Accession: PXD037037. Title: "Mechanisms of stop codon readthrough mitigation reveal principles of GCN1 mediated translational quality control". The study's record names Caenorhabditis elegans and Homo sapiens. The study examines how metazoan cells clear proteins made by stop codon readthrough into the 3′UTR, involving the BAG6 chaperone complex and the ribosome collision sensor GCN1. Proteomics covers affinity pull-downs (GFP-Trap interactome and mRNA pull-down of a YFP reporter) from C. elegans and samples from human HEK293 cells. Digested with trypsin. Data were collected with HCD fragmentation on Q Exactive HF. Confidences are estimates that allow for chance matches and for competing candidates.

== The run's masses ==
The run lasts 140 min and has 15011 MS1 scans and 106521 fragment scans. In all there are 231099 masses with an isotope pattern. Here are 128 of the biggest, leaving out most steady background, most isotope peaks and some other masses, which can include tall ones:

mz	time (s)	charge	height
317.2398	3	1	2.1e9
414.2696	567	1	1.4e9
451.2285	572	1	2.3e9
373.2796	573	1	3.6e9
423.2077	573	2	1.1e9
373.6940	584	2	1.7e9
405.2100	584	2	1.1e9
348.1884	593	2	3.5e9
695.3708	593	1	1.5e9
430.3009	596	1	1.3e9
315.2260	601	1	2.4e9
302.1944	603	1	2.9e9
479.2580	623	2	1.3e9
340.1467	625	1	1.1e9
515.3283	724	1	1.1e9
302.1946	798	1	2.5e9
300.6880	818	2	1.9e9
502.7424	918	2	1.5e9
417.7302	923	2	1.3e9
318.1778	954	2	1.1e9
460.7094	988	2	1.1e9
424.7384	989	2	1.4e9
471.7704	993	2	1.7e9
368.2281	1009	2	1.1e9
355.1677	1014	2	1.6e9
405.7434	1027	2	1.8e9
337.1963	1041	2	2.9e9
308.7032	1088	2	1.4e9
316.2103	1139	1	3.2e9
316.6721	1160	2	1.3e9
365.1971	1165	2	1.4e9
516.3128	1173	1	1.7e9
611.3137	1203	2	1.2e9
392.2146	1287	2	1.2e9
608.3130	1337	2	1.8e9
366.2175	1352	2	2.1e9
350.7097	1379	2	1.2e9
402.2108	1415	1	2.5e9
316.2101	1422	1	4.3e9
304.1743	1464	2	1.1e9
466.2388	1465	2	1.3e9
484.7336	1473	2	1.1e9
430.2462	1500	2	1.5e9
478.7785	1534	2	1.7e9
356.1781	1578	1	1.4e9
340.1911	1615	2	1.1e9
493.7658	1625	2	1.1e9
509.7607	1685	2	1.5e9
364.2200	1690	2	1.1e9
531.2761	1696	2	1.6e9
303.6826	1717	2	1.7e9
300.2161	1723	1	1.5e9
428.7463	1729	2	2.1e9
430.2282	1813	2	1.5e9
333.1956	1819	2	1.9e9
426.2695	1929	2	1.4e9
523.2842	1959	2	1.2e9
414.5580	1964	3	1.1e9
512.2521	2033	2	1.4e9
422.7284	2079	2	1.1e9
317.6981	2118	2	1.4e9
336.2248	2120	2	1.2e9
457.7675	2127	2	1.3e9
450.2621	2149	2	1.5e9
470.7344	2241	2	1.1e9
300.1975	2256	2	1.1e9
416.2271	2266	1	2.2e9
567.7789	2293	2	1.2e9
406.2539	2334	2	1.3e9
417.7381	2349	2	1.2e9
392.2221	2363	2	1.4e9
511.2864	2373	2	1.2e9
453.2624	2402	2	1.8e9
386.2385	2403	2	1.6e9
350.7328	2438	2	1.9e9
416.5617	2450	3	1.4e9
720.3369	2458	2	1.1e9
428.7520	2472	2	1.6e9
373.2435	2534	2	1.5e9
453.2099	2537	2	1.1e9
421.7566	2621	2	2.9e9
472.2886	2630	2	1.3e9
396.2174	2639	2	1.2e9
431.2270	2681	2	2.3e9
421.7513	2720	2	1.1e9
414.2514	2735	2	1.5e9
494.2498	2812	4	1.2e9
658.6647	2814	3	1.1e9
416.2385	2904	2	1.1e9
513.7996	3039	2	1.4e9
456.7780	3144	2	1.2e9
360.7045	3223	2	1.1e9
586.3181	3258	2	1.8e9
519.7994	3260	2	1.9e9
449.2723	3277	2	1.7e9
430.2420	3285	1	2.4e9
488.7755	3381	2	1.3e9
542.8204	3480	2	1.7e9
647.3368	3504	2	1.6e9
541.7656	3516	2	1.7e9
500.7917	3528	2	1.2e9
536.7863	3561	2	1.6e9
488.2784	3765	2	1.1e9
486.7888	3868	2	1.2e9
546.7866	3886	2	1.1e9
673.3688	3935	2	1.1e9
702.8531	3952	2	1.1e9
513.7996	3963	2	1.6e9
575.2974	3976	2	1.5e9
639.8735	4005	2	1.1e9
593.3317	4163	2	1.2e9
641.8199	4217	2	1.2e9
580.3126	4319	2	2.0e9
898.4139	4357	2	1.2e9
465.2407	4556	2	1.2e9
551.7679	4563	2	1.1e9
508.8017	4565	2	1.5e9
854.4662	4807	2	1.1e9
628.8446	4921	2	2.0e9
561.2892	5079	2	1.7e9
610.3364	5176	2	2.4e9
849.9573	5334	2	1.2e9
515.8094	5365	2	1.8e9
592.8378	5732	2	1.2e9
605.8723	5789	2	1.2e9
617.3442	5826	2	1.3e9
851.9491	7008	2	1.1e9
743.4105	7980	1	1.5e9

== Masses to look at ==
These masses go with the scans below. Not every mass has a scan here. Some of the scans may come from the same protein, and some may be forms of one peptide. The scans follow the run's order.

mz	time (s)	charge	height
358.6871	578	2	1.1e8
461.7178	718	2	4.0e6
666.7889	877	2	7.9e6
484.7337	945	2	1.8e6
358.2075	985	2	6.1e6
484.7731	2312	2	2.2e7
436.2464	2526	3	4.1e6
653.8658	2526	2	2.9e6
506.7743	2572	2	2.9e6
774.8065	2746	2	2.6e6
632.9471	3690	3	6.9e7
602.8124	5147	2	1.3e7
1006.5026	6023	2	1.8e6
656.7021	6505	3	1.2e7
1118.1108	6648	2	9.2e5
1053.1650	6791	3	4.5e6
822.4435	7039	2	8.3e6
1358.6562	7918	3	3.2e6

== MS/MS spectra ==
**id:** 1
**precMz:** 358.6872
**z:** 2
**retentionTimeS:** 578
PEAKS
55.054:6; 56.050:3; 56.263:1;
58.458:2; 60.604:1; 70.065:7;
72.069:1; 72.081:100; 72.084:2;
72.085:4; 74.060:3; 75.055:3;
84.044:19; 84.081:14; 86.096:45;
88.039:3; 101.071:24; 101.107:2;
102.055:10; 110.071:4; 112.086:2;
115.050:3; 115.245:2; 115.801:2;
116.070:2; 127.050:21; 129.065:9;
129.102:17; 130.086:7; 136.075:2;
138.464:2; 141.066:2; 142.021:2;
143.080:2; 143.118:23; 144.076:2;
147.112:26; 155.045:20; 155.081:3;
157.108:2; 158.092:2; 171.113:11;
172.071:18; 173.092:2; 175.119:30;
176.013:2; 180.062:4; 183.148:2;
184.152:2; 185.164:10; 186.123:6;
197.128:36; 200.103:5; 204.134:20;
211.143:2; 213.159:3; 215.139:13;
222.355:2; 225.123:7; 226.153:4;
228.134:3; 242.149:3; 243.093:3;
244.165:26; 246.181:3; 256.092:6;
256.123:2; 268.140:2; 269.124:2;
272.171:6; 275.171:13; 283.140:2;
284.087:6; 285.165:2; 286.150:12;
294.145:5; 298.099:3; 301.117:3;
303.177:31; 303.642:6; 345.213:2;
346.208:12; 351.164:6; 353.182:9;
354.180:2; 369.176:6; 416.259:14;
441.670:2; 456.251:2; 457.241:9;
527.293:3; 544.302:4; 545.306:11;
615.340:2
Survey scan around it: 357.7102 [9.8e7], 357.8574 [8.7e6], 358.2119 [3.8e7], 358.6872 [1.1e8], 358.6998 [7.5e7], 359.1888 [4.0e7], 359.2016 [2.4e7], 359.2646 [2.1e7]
Ion assignments: y1 +R = 175.119, y4 +AIG = 416.259, y5 +E = 545.306, b2 +NG = 172.071, b3 +E = 301.117, y1-H2O = 157.108, y1-NH3 = 158.092, y5-H2O = 527.293, b2-NH3 = 155.045, b3-NH3 = 284.087, a2 = 144.076, immonium E-H2O = 84.044, immonium L/I = 86.096, immonium E = 102.055, immonium R-NH3 = 112.086
Likeliest peptide: NGEAIGR (prob. 0.55); alternatively NGEIAGR (prob. 0.10)
From: Zinc finger protein 574 (ZNF574, Q6ZN55, Homo sapiens), if the peptide is right

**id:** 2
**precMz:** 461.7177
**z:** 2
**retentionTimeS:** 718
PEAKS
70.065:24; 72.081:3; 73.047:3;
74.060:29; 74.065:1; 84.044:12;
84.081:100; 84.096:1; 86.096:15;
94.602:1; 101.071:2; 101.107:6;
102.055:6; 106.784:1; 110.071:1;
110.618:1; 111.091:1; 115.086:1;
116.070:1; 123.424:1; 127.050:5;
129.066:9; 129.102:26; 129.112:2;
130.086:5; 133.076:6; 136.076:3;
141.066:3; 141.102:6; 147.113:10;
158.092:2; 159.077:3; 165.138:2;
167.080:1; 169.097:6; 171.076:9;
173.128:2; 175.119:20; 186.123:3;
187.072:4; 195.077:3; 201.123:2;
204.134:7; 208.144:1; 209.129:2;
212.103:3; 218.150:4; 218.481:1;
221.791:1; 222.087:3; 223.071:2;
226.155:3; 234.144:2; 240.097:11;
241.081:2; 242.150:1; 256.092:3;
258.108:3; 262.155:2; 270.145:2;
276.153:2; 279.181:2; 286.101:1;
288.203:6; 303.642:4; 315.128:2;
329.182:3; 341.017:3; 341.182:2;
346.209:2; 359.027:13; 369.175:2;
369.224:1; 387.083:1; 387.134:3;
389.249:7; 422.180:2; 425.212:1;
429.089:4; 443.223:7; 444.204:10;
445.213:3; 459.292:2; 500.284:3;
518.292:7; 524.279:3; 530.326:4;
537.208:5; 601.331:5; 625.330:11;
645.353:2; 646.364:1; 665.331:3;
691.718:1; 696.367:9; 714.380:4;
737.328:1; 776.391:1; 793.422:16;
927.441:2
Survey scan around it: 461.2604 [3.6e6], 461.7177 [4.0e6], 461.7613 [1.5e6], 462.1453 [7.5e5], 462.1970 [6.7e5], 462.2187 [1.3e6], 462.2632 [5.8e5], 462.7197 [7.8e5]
Ion assignments: y1 +R = 175.119, y2 +I = 288.203, y3 +T = 389.249, y4 +E = 518.292, y5 +M[Oxidation] = 665.331, b2 +EQ = 258.108, y1-NH3 = 158.092, y4-H2O = 500.284, y5-CH4SO = 601.331, b2-H2O = 240.097, b2-NH3 = 241.081, b3-H2O = 387.134, a1 = 102.055, immonium T = 74.060, immonium E-H2O = 84.044, immonium L/I = 86.096, immonium Q = 101.071, immonium R = 129.112
Likeliest peptide: EQM[Oxidation]ETIR (prob. 0.99)
From: Probable ATP-dependent RNA helicase DDX41 (DDX41, Q9UJV9, Homo sapiens)
Likely interfering peptide: KPATSYVR [z=2] - b2 = 226.155, y4 = 524.279, y5 = 625.330, y6 = 696.367, y7 = 793.422

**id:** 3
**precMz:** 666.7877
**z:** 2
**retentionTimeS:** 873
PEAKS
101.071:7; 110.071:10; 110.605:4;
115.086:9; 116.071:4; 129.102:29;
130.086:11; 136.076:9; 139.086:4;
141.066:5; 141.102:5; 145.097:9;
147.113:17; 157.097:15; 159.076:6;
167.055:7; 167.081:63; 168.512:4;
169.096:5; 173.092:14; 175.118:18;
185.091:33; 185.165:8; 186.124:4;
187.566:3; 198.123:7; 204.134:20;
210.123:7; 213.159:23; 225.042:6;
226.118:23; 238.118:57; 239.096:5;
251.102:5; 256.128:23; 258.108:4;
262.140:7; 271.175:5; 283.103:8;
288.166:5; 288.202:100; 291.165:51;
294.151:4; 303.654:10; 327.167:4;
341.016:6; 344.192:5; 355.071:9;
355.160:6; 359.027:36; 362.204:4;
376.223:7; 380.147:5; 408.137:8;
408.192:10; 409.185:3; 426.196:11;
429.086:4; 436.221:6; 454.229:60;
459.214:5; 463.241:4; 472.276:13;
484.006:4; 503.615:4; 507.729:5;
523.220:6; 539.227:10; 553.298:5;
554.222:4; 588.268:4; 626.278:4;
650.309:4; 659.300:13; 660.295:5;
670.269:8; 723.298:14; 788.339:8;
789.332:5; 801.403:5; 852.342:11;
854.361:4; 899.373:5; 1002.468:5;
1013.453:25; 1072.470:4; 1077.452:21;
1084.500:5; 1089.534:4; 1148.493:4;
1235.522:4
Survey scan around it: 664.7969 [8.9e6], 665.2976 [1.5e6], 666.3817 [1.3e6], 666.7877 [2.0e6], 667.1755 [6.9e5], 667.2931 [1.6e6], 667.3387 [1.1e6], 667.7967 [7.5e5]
Ion assignments: y1 +K = 147.113, y2 +M[Oxidation] = 294.151, y3 +N = 408.192, y4 +D = 523.220, y6 +AE = 723.298, y7 +E = 852.342, y9 +PQ = 1077.452, y9 2+ = 539.227, y10 +A = 1148.493, y11 +S = 1235.522, b2 +PS = 185.091, b3 +A = 256.128, y1-H2O = 129.102, y1-NH3 = 130.086, y3-CH4SO = 344.192, y6-CH4SO = 659.300, y7-CH4SO = 788.339, y9-CH4SO = 1013.453, b2-H2O = 167.081, b3-H2O = 238.118, a2 = 157.097, internal PQE = 355.160, internal APQE = 426.196, internal PQEAED = 670.269, immonium Q = 101.071
Likeliest peptide: PSAPQEAEDNM[Oxidation]K (prob. 0.99)
From: LEM domain-containing protein 2 (LEMD2, Q8NC56, Homo sapiens)

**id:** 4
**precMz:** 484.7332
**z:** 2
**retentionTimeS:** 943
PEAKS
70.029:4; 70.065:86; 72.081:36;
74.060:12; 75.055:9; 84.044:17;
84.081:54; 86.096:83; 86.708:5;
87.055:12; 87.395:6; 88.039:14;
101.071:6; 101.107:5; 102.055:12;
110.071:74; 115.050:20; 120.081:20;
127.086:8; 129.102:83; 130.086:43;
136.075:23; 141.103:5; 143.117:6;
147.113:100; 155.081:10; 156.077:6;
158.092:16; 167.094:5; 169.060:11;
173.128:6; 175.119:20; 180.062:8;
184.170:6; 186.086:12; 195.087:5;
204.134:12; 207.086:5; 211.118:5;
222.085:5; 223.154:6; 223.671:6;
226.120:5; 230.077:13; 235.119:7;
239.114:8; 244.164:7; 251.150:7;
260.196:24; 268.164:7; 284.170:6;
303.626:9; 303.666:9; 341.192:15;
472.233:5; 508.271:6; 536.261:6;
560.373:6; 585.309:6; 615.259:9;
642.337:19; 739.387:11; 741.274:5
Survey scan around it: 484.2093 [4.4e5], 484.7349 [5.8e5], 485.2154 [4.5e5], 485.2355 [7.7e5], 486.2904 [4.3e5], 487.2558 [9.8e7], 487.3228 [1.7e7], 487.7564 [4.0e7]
Ion assignments: y1 +K = 147.113, y2 +G = 204.134, y3 +H = 341.192, y4 +M = 472.233, y6 +GL = 642.337, y7 +P = 739.387, b2 +GG = 115.050, b3 +D = 230.077, y1-H2O = 129.102, y1-NH3 = 130.086, a2 = 87.055, internal PG-CO = 127.086, internal PG = 155.081, internal HG = 195.087, internal PGL = 268.164, internal PGLMH = 536.261, immonium P = 70.065, immonium K-NH3 = 84.081, immonium L/I = 86.096, immonium D = 88.039, immonium K = 101.107, immonium H = 110.071
Likeliest peptide: GGDPGLMHGK (prob. 0.99)
From: Retinol dehydrogenase 14 (RDH14, Q9HBH5, Homo sapiens)

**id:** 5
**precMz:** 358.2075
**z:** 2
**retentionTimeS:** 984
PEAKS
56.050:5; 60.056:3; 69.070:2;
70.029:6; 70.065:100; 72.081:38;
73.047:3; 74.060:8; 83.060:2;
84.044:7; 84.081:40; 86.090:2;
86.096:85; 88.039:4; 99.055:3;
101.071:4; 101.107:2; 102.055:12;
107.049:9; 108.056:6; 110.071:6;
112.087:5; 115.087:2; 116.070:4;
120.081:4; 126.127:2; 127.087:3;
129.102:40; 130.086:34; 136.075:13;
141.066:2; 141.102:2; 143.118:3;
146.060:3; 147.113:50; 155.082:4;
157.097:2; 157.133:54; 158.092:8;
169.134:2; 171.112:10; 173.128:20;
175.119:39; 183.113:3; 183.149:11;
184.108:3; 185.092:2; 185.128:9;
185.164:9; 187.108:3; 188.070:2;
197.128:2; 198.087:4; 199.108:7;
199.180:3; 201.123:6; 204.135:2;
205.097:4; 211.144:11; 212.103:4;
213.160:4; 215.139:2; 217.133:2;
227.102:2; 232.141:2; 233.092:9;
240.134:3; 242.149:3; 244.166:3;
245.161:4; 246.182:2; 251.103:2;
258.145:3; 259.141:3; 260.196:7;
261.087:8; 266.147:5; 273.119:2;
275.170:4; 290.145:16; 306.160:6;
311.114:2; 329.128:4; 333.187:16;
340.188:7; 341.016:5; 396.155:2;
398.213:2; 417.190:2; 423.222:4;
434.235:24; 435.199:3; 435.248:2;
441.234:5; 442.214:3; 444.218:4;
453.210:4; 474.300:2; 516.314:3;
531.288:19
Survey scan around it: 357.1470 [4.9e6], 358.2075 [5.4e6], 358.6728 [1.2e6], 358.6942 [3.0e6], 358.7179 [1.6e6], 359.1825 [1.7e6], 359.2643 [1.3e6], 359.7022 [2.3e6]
Ion assignments: y1 +R = 175.119, y2 +G = 232.141, y3 +T = 333.187, y4 +T = 434.235, y5 +P = 531.288, y5 2+ = 266.147, b2 +AI = 185.128, y1-NH3 = 158.092, a2 = 157.133, immonium P = 70.065, immonium T = 74.060, immonium L/I = 86.096, immonium R-NH3 = 112.087
Likeliest peptide: AIPTTGR (prob. 0.65)
From: DNA replication licensing factor MCM3 (MCM3, P25205, Homo sapiens) (or a close relative), if the peptide is right

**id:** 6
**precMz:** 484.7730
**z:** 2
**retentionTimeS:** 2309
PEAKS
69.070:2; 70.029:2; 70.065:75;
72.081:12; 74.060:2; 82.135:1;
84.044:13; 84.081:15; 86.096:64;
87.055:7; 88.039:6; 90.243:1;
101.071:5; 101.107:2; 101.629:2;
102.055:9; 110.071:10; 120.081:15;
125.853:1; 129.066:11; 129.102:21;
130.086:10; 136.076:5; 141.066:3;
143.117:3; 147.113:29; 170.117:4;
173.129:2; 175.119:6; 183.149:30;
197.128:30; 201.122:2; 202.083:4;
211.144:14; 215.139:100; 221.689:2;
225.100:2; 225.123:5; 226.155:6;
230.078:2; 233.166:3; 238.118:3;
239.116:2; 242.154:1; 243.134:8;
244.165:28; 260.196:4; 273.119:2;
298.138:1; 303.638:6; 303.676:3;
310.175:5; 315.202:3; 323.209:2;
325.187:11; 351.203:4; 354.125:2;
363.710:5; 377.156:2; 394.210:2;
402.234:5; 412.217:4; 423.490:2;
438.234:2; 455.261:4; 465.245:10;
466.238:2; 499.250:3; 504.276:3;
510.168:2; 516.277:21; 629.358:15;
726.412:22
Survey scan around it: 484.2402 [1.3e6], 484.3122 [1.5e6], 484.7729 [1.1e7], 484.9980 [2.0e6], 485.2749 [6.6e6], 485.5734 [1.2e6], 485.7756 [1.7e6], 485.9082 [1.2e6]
Ion assignments: y1 +K = 147.113, y2 +P = 244.165, y3 +A = 315.202, y4 +S = 402.234, y5 +N = 516.277, y6 +L = 629.358, y7 +P = 726.412, y7 2+ = 363.710, b2 +EI = 243.134, y1-H2O = 129.102, y1-NH3 = 130.086, y2-H2O = 226.155, y5-NH3 = 499.250, b2-H2O = 225.123, a1 = 102.055, a2 = 215.139, internal IP-CO = 183.149, internal NS = 202.083, internal IP = 211.144, internal NSA = 273.119, internal PLN = 325.187, internal PLNS = 412.217, immonium P = 70.065, immonium E-H2O = 84.044, immonium K-NH3 = 84.081, immonium L/I = 86.096, immonium N = 87.055, immonium K = 101.107
Likeliest peptide: EIPLNSAPK (prob. 0.99)
From: Protein SYS1 homolog (SYS1, Q8N2H4, Homo sapiens)

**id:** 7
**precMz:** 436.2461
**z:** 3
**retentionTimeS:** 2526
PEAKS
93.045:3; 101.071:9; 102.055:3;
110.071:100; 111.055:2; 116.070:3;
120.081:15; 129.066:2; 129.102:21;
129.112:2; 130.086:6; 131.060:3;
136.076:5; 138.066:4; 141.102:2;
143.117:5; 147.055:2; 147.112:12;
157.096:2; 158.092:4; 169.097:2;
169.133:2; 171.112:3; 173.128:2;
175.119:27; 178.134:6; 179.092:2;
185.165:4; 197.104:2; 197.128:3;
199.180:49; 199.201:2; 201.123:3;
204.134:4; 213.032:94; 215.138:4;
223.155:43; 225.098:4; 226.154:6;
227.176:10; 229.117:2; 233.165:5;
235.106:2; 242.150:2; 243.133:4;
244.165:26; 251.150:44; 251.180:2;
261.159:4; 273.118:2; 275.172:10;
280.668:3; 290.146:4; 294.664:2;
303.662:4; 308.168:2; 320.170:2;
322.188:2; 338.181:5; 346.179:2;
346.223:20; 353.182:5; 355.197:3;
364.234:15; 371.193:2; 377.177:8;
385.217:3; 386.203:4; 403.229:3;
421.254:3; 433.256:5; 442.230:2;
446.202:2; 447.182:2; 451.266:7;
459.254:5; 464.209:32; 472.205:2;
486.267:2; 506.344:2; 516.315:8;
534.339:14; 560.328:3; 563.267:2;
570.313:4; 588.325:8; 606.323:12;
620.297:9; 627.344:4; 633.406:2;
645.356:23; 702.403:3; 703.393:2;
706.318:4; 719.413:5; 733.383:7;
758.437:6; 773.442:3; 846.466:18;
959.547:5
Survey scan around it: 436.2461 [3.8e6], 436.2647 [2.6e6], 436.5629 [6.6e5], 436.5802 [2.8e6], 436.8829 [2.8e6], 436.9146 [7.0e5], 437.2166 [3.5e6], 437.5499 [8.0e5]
Ion assignments: y1 +K = 147.112, y2 +P = 244.165, y4 +SQ = 459.254, y5 +F = 606.323, y5 2+ = 303.662, y6 +L = 719.413, b2 +HI = 251.150, b3 +I = 364.234, b4 +S = 451.266, b5 +H = 588.325, b5 2+ = 294.664, y1-H2O = 129.102, y1-NH3 = 130.086, y2-H2O = 226.154, y3-NH3 = 355.197, y4-NH3 = 442.230, b3-H2O = 346.223, b4-H2O = 433.256, b5-H2O = 570.313, a2 = 223.155, a5 = 560.328, internal ISH-H2O = 320.170, internal ISH = 338.181, immonium Q = 101.071, immonium H = 110.071, immonium F = 120.081
Likeliest peptide: HIISHLFSQPK (prob. 0.99)
From: Nuclear pore complex protein Nup160 (NUP160, Q12769, Homo sapiens)

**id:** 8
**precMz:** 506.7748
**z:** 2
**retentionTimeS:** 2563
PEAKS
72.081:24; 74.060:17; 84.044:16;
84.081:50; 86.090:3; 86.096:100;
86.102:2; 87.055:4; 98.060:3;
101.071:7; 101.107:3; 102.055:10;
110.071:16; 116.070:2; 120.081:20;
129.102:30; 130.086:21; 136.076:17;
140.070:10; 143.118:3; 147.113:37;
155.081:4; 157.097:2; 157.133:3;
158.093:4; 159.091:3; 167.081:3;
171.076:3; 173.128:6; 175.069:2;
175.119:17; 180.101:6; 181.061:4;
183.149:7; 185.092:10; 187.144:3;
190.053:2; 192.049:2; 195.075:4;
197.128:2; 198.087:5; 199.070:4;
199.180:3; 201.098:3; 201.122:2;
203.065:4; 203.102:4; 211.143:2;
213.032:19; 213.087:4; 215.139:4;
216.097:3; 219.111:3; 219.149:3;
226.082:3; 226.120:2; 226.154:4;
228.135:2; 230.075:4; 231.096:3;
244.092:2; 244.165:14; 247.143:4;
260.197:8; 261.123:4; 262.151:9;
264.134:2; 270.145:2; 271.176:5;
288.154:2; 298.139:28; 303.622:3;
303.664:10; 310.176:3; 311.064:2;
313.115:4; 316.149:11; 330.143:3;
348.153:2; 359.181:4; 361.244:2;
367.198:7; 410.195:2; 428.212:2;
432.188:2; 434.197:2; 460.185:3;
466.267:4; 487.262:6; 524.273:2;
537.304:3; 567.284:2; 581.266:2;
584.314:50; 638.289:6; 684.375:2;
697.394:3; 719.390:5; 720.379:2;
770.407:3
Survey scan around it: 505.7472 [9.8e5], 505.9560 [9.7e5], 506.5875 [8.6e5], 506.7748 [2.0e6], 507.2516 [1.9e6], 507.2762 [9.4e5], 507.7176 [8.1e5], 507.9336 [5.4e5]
Ion assignments: y1 +R = 175.119, y2 +S = 262.151, y4 +PQ = 487.262, y5 +P = 584.314, y6 +I = 697.394, b2 +DS = 203.065, b3 +L = 316.149, y1-NH3 = 158.093, y5-NH3 = 567.284, b3-H2O = 298.139, a2 = 175.069, a3 = 288.154, immonium Q-NH3 = 84.044, immonium L/I = 86.096, immonium Q = 101.071
Likeliest peptide: DSLIPPQSR (prob. 0.98)
From: LEM domain-containing protein 2 (LEMD2, Q8NC56, Homo sapiens)

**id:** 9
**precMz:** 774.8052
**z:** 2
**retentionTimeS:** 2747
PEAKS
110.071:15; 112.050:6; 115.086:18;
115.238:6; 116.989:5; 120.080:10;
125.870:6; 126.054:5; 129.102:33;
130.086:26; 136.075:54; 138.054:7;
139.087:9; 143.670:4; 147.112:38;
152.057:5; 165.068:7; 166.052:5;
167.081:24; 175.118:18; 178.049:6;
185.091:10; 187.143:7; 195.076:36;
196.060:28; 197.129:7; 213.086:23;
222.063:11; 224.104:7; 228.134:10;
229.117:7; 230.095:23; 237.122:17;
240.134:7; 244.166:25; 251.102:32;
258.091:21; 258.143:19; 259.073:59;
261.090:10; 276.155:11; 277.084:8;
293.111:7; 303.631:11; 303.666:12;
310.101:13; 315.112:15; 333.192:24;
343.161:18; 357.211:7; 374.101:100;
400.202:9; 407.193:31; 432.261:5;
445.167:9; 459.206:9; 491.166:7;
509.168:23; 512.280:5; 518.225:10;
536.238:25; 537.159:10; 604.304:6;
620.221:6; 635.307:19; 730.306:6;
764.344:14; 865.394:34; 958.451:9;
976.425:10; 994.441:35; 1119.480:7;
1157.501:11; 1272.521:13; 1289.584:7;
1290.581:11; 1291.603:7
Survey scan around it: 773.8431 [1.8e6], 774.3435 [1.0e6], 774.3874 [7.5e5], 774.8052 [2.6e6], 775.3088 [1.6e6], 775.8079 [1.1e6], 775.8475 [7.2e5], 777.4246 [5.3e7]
Ion assignments: y1 +K = 147.112, y2 +E = 276.155, y3 +M = 407.193, y4 +E = 536.238, y5 +V = 635.307, y6 +E = 764.344, y7 +T = 865.394, y8 +E = 994.441, y9 +Y = 1157.501, y10 +D = 1272.521, b2 +EM[Oxidation] = 277.084, y1-H2O = 129.102, y1-NH3 = 130.086, y2-H2O = 258.143, y4-H2O = 518.225, y8-H2O = 976.425, b2-CH4SO = 213.086, b2-H2O = 259.073, b3-H2O = 374.101, b4-H2O = 537.159, b5-CH4SO = 620.221, internal EV = 229.117, internal EM = 261.090, internal YE = 293.111, internal ETEV = 459.206, immonium Y = 136.075
Likeliest peptide: EM[Oxidation]DYETEVEMEK (prob. 0.99)
From: Nuclear pore complex protein Nup160 (NUP160, Q12769, Homo sapiens)

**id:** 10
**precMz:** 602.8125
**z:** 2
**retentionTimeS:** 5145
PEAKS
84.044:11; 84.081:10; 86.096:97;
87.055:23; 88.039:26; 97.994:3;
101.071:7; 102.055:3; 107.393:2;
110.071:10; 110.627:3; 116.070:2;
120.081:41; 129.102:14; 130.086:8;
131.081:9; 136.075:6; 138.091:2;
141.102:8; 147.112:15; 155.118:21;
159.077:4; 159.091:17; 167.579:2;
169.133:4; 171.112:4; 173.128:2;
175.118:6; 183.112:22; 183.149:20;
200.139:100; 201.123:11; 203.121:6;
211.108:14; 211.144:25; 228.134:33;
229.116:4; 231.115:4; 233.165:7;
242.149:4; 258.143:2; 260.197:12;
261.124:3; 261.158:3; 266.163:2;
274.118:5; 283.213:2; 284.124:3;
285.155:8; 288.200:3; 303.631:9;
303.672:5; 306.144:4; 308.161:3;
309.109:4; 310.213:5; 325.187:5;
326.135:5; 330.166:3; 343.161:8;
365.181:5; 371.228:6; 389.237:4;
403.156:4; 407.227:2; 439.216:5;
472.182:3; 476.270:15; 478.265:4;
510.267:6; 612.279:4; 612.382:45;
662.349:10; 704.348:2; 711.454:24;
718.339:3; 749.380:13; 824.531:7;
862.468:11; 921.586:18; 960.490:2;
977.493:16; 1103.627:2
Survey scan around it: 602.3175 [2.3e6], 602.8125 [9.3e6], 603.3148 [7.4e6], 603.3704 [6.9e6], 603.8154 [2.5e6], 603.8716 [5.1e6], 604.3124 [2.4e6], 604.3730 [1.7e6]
Ion assignments: y1 +K = 147.112, y2 +L = 260.197, y3 +E = 389.237, y4 +S = 476.270, y5 +W = 662.349, y6 +S = 749.380, y7 +L = 862.468, y8 +D = 977.493, b2 +NL = 228.134, b3 +D = 343.161, y1-H2O = 129.102, y1-NH3 = 130.086, y3-H2O = 371.228, b2-NH3 = 211.108, b3-NH3 = 326.135, b4-NH3 = 439.216, a1 = 87.055, a2 = 200.139, internal LS-CO = 173.128, internal LS-H2O = 183.112, internal LS = 201.123, internal LD = 229.116, internal SW = 274.118, internal SEL = 330.166, immonium E-H2O = 84.044, immonium K-NH3 = 84.081, immonium L/I = 86.096, immonium D = 88.039, immonium E = 102.055, immonium W = 159.091
Likeliest peptide: NLDLSWSELK (prob. 0.99)
From: Nuclear pore complex protein Nup160 (NUP160, Q12769, Homo sapiens)

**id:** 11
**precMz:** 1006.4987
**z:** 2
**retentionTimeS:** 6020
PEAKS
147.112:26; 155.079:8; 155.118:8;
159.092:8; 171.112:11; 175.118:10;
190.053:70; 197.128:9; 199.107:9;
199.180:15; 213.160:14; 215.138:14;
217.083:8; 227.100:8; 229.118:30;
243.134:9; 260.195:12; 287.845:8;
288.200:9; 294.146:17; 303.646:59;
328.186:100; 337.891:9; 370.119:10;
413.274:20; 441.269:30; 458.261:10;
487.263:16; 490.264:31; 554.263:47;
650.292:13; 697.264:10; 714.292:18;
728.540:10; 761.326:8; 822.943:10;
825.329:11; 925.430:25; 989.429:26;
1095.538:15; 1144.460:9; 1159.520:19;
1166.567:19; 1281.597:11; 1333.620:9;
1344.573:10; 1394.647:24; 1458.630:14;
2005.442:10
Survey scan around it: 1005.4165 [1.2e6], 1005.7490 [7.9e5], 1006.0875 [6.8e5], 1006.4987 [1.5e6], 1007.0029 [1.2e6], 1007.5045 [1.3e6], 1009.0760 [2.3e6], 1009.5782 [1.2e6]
Ion assignments: y1 +K = 147.112, y2 +M[Oxidation] = 294.146, y4 +PY = 554.263, y5 +C[Carbamidomethyl] = 714.292, y7 +FQ = 989.429, y9 +GI = 1159.520, y12 +NNA = 1458.630, b2 +LD = 229.118, b3 +V = 328.186, b4 +L = 441.269, y4-CH4SO = 490.264, y5-CH4SO = 650.292, y5-NH3 = 697.264, y6-NH3 = 825.329, y10-CH4SO = 1166.567, y12-CH4SO = 1394.647, a4 = 413.274
Likeliest peptide: LDVLINNAGIFQC[Carbamidomethyl]PYM[Oxidation]K (prob. 0.99)
From: Retinol dehydrogenase 14 (RDH14, Q9HBH5, Homo sapiens)

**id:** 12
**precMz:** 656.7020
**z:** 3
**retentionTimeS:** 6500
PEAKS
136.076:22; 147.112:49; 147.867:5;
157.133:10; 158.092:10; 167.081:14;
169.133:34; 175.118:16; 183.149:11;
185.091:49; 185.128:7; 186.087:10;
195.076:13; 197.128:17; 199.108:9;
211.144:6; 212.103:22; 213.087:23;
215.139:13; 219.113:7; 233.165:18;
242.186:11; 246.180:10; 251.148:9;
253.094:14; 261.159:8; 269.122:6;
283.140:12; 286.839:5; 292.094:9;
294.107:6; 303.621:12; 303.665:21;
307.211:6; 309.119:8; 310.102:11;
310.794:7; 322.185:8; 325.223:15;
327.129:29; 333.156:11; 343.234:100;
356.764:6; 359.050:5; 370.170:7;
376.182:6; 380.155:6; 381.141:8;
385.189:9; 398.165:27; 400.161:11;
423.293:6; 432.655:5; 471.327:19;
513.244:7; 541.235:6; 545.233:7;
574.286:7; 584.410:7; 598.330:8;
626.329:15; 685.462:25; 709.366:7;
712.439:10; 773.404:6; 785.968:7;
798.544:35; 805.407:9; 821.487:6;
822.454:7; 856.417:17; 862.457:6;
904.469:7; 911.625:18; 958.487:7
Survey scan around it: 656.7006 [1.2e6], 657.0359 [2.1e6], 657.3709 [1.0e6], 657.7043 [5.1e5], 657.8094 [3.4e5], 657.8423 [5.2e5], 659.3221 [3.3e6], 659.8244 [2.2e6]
Ion assignments: y1 +K = 147.112, y2 +V = 246.180, y3 +P = 343.234, y4 +K = 471.327, y5 +L = 584.410, y6 +T = 685.462, y7 +L = 798.544, y8 +L = 911.625, y12 2+ = 712.439, y13 2+ +F = 785.968, y14 2+ +A = 821.487, b2 +DP = 213.087, b3 +N = 327.129, b4 +A = 398.165, b5 +F = 545.233, y3-H2O = 325.223, b2-H2O = 195.076, b3-H2O = 309.119, b3-NH3 = 310.102, b4-H2O = 380.155, b4-NH3 = 381.141, a2 = 185.091, a4 = 370.170, internal NA-CO = 158.092, internal PV-CO = 169.133, internal NA = 186.087, internal PV = 197.128, internal PN = 212.103, internal LT = 215.139, internal AF = 219.113, internal FL-CO = 233.165, internal LK = 242.186, internal HL = 251.148, internal DH = 253.094, internal FL = 261.159, internal PNA = 283.140, internal NAF = 333.156, internal FDH = 400.161, internal LFDH = 513.244
Likeliest peptide: DPNAFLFDHLLTLKPVK (prob. 0.99)
From: Eukaryotic translation initiation factor 3 subunit M (EIF3M, Q7L2H7, Homo sapiens)

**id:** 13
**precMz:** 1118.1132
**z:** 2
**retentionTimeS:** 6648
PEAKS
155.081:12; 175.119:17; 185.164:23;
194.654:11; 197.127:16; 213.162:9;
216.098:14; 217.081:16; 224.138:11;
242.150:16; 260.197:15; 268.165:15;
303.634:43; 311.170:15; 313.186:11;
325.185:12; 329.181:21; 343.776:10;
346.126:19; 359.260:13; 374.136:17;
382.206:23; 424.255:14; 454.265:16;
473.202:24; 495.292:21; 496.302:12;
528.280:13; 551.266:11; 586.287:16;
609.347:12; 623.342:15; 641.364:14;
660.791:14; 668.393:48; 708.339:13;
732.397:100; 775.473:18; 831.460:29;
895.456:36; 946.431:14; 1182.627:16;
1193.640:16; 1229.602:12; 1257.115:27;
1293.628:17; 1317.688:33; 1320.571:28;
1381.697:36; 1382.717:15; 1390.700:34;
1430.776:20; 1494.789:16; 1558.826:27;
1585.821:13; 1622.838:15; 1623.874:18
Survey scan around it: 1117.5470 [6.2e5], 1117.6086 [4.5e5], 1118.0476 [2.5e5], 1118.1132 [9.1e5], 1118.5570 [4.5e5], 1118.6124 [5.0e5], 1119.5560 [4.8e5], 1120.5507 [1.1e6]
Ion assignments: y2 +LK = 260.197, y3 +V = 359.260, y6 +PM[Oxidation]E = 732.397, y7 +Y = 895.456, y10 +SSI = 1182.627, y12 +AQ = 1381.697, y13 +I = 1494.789, y15 +GA = 1622.838, b2 +LV = 213.162, y6-CH4SO = 668.393, y7-CH4SO = 831.460, y11-NH3 = 1293.628, a2 = 185.164, internal AGS = 216.098, internal LAG = 242.150, internal IAQ = 313.186, internal AGSL = 329.181, internal PM[Oxidation]E = 374.136, internal PM[Oxidation]EVL = 586.287
Likeliest peptide: LVAGSLAGAIAQSSIYPM[Oxidation]EVLK isolated at M+1 (prob. 0.90)
From: Mitochondrial adenyl nucleotide antiporter SLC25A25 (SLC25A25, Q6KCM7, Homo sapiens)

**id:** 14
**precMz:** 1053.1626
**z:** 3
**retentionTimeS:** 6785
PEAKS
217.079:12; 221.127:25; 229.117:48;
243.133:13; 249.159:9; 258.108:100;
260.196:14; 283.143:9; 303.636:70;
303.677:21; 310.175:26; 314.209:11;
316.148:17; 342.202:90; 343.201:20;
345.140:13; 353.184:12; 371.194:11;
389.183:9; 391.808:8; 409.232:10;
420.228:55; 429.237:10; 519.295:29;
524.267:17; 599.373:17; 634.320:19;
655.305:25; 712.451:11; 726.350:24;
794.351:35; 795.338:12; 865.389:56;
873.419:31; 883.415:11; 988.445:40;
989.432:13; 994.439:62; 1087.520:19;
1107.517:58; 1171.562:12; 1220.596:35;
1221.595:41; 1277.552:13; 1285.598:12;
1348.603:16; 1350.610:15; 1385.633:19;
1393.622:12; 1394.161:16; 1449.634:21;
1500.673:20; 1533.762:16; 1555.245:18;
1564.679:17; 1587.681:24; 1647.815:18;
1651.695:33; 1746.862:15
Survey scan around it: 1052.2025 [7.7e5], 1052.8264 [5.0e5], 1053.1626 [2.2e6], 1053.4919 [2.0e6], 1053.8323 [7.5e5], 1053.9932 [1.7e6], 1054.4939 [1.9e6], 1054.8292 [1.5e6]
Ion assignments: y2 +LK = 260.196, y3 +C[Carbamidomethyl] = 420.228, y4 +V = 519.295, y5 +D = 634.320, y6 +C[Carbamidomethyl] = 794.351, y7 +A = 865.389, y8 +E = 994.439, y9 +I = 1107.517, y10 +I = 1220.596, y14 = 1647.815, y15 +V = 1746.862, y22 2+ = 1221.595, y24 2+ +EE = 1350.610, y25 2+ +S = 1394.161, b3 +GAE = 258.108, b4 +I = 371.194, b27 2+ = 1449.634, y25-NH3 2+ = 1385.633, b4-H2O = 353.184, internal DL = 229.117, internal EI = 243.133
Likeliest peptide: GAEISEEN[Deamidated]SEGGLHVDLAQIIEAC[Carbamidomethyl]DVC[Carbamidomethyl]LK (prob. 0.60); alternatively GAEISEENSEGGLHVDLAQIIEAC[Carbamidomethyl]DVC[Carbamidomethyl]LK isolated at M+1 (prob. 0.30)
From: Eukaryotic translation initiation factor 3 subunit M (EIF3M, Q7L2H7, Homo sapiens)

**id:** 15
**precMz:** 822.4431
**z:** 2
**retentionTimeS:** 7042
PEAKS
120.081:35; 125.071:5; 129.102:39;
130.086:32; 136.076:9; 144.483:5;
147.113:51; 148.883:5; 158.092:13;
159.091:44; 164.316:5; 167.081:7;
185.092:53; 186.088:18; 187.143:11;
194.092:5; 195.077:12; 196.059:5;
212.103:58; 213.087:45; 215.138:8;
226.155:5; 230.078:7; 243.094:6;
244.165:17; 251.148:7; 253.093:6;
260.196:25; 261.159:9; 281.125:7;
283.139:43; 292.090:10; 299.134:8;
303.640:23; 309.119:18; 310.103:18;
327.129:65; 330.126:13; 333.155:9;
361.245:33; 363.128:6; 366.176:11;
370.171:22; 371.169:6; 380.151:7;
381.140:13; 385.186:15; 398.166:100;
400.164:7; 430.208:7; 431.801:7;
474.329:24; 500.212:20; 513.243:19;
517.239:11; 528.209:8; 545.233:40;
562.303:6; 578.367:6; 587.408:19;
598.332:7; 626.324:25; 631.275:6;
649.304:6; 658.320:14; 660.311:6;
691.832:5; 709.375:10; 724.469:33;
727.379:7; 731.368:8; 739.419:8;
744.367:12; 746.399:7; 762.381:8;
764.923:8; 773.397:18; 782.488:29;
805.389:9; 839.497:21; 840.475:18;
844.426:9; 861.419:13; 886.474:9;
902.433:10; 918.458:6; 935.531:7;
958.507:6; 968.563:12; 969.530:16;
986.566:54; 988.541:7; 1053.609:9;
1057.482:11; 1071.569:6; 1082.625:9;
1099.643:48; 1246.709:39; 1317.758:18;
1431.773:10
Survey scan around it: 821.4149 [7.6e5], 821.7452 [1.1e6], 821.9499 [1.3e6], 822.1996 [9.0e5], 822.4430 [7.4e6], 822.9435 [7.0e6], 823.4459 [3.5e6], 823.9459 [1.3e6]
Against scan 12, this peptide measures about 324.21 Da lighter. The peaks in common include that scan's b2, b3, b4, b5 and y1. Moved by the same mass: that scan's y5 to 260.196 (y2 here), y6 to 361.245 (y3 here), y7 to 474.329 (y4 here), y8 to 587.408 (y5 here).
Ion assignments: y1 +K = 147.113, y2 +L = 260.196, y3 +T = 361.245, y4 +L = 474.329, y5 +L = 587.408, y6 +H = 724.469, y7 +D = 839.497, y8 +F = 986.566, y9 +L = 1099.643, y10 +F = 1246.709, y11 +A = 1317.758, y12 +N = 1431.773, y13 2+ +P = 764.923, b2 +DP = 213.087, b3 +N = 327.129, b4 +A = 398.166, b5 +F = 545.233, b6 +L = 658.320, b7 +F = 805.389, b9 +DH = 1057.482, y1-H2O = 129.102, y1-NH3 = 130.086, y8-H2O = 968.563, y8-NH3 = 969.530, y9-NH3 = 1082.625, b2-H2O = 195.077, b3-H2O = 309.119, b3-NH3 = 310.103, b4-H2O = 380.151, b4-NH3 = 381.140, b5-NH3 = 528.209, a2 = 185.092, a3 = 299.134, a4 = 370.171, a5 = 517.239, internal NA-CO = 158.092, internal NA = 186.088, internal LT-CO = 187.143, internal PN = 212.103, internal LT = 215.138, internal HL = 251.148, internal DH = 253.093, internal FL = 261.159, internal PNA = 283.139, internal NAF = 333.155, internal DHL = 366.176, internal PNAF = 430.208, internal LFDH = 513.243, immonium F = 120.081
Likeliest peptide: DPNAFLFDHLLTLK (prob. 0.99)
From: Eukaryotic translation initiation factor 3 subunit M (EIF3M, Q7L2H7, Homo sapiens)

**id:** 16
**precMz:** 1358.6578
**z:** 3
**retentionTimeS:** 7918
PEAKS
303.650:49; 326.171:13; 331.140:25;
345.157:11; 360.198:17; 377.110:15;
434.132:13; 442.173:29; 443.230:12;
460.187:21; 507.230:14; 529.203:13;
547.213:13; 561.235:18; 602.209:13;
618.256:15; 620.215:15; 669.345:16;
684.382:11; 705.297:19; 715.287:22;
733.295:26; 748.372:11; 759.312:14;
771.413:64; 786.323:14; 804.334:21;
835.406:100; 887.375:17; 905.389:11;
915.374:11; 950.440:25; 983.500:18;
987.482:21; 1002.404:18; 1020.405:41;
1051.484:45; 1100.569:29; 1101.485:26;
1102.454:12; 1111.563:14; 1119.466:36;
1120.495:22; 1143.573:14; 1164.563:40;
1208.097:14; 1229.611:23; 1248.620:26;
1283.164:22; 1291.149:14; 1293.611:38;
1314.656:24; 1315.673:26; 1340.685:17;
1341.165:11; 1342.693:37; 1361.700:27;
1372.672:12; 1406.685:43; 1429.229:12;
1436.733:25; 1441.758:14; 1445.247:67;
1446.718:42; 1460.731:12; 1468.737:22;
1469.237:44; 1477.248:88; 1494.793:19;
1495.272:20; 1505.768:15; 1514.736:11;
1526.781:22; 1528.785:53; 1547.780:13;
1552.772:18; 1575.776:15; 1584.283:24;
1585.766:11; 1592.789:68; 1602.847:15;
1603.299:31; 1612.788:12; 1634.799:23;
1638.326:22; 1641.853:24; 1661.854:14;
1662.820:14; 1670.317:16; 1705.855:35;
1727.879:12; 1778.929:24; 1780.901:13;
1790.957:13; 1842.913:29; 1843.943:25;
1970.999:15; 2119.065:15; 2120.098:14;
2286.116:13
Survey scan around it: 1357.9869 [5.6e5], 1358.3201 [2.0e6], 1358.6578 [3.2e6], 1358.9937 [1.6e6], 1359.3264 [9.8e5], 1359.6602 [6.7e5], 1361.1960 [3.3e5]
Ion assignments: y3 +ANR = 360.198, y4 +M[Oxidation] = 507.230, y7 +GAL = 748.372, y8 +S = 835.406, y9 +D = 950.440, y10 +T = 1051.484, y11 +L = 1164.563, y12 +E = 1293.611, y13 +L = 1406.685, y14 +V = 1505.768, y15 +S = 1592.789, y16 +L = 1705.855, y17 +H = 1842.913, y18 +Q = 1970.999, y24 2+ = 1314.656, y27 2+ +PLD = 1477.248, y28 2+ +V = 1526.781, y29 2+ +D = 1584.283, y30 2+ +T = 1634.799, y31 2+ +A = 1670.317, b3 +WGS = 331.140, b4 +E = 460.187, b5 +C[Carbamidomethyl] = 620.215, b6 +L = 733.295, b7 +A = 804.334, b8 +T = 905.389, b9 +D = 1020.405, b10 +V = 1119.466, b30 2+ = 1662.820, y8-CH4SO = 771.413, y10-CH4SO = 987.482, y11-CH4SO = 1100.569, y12-CH4SO = 1229.611, y13-CH4SO = 1342.693, y14-CH4SO = 1441.758, y15-CH4SO = 1528.785, y15-NH3 = 1575.776, y17-CH4SO = 1778.929, y27-CH4SO 2+ = 1445.247, y27-NH3 2+ = 1468.737, y31-CH4SO 2+ = 1638.326, y31-NH3 2+ = 1661.854, b4-H2O = 442.173, b5-H2O = 602.209, b6-H2O = 715.287, b7-H2O = 786.323, b8-H2O = 887.375, b9-H2O = 1002.404, b10-H2O = 1101.485, b28-H2O 2+ = 1552.772, a6 = 705.297, internal PLD = 326.171, internal C[Carbamidomethyl]LA = 345.157, internal SEC[Carbamidomethyl] = 377.110, internal GSEC[Carbamidomethyl] = 434.132, internal PLDTLE = 669.345, y27-NH3 2+ iso1 = 1469.237
Likeliest peptide: WGSEC[Carbamidomethyl]LATDVPLDTLESNLQHLSVLELTDSGALM[Oxidation]ANR isolated at M+2 (prob. 0.98)
From: Nuclear pore complex protein Nup160 (NUP160, Q12769, Homo sapiens)

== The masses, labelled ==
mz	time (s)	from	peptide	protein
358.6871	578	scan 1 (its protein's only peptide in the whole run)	NGEAIGR (uncertain)	ZNF574, if the peptide is right (rests on one peptide)
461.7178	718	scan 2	EQM[Oxidation]ETIR	DDX41
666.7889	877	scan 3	PSAPQEAEDNM[Oxidation]K	LEMD2
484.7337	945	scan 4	GGDPGLMHGK	RDH14
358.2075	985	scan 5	AIPTTGR (uncertain)	MCM3 (or a close relative), if the peptide is right
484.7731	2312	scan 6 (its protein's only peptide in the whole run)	EIPLNSAPK	SYS1 (rests on one peptide)
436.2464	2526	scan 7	HIISHLFSQPK	NUP160
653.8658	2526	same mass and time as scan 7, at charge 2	HIISHLFSQPK	NUP160
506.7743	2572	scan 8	DSLIPPQSR	LEMD2
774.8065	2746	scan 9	EM[Oxidation]DYETEVEMEK	NUP160
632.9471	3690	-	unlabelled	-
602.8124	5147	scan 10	NLDLSWSELK	NUP160
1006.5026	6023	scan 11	LDVLINNAGIFQC[Carbamidomethyl]PYM[Oxidation]K	RDH14
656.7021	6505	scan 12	DPNAFLFDHLLTLKPVK	EIF3M
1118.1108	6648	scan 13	LVAGSLAGAIAQSSIYPM[Oxidation]EVLK isolated at M+1	SLC25A25
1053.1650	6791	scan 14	GAEISEEN[Deamidated]SEGGLHVDLAQIIEAC[Carbamidomethyl]DVC[Carbamidomethyl]LK (uncertain)	EIF3M
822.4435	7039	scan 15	DPNAFLFDHLLTLK	EIF3M
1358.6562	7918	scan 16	WGSEC[Carbamidomethyl]LATDVPLDTLESNLQHLSVLELTDSGALM[Oxidation]ANR isolated at M+2	NUP160

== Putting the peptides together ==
- Scans 3 and 8: 2 peptides of LEM domain-containing protein 2 (LEMD2, Q8NC56, Homo sapiens). These scans cover residues 236-247 and 446-454 of its 503 residues.
- Scans 4 and 11: 2 peptides of Retinol dehydrogenase 14 (RDH14, Q9HBH5, Homo sapiens). These scans cover residues 35-44 and 136-152 of its 336 residues.
- Scans 7, 9, 10 and 16: 4 peptides of Nuclear pore complex protein Nup160 (NUP160, Q12769, Homo sapiens). These scans cover residues 486-495, 678-689, 778-814 and 834-844 of its 1436 residues.
- Scans 12, 14 and 15: 3 peptides of Eukaryotic translation initiation factor 3 subunit M (EIF3M, Q7L2H7, Homo sapiens). These scans cover residues 26-54 and 214-230 of its 374 residues.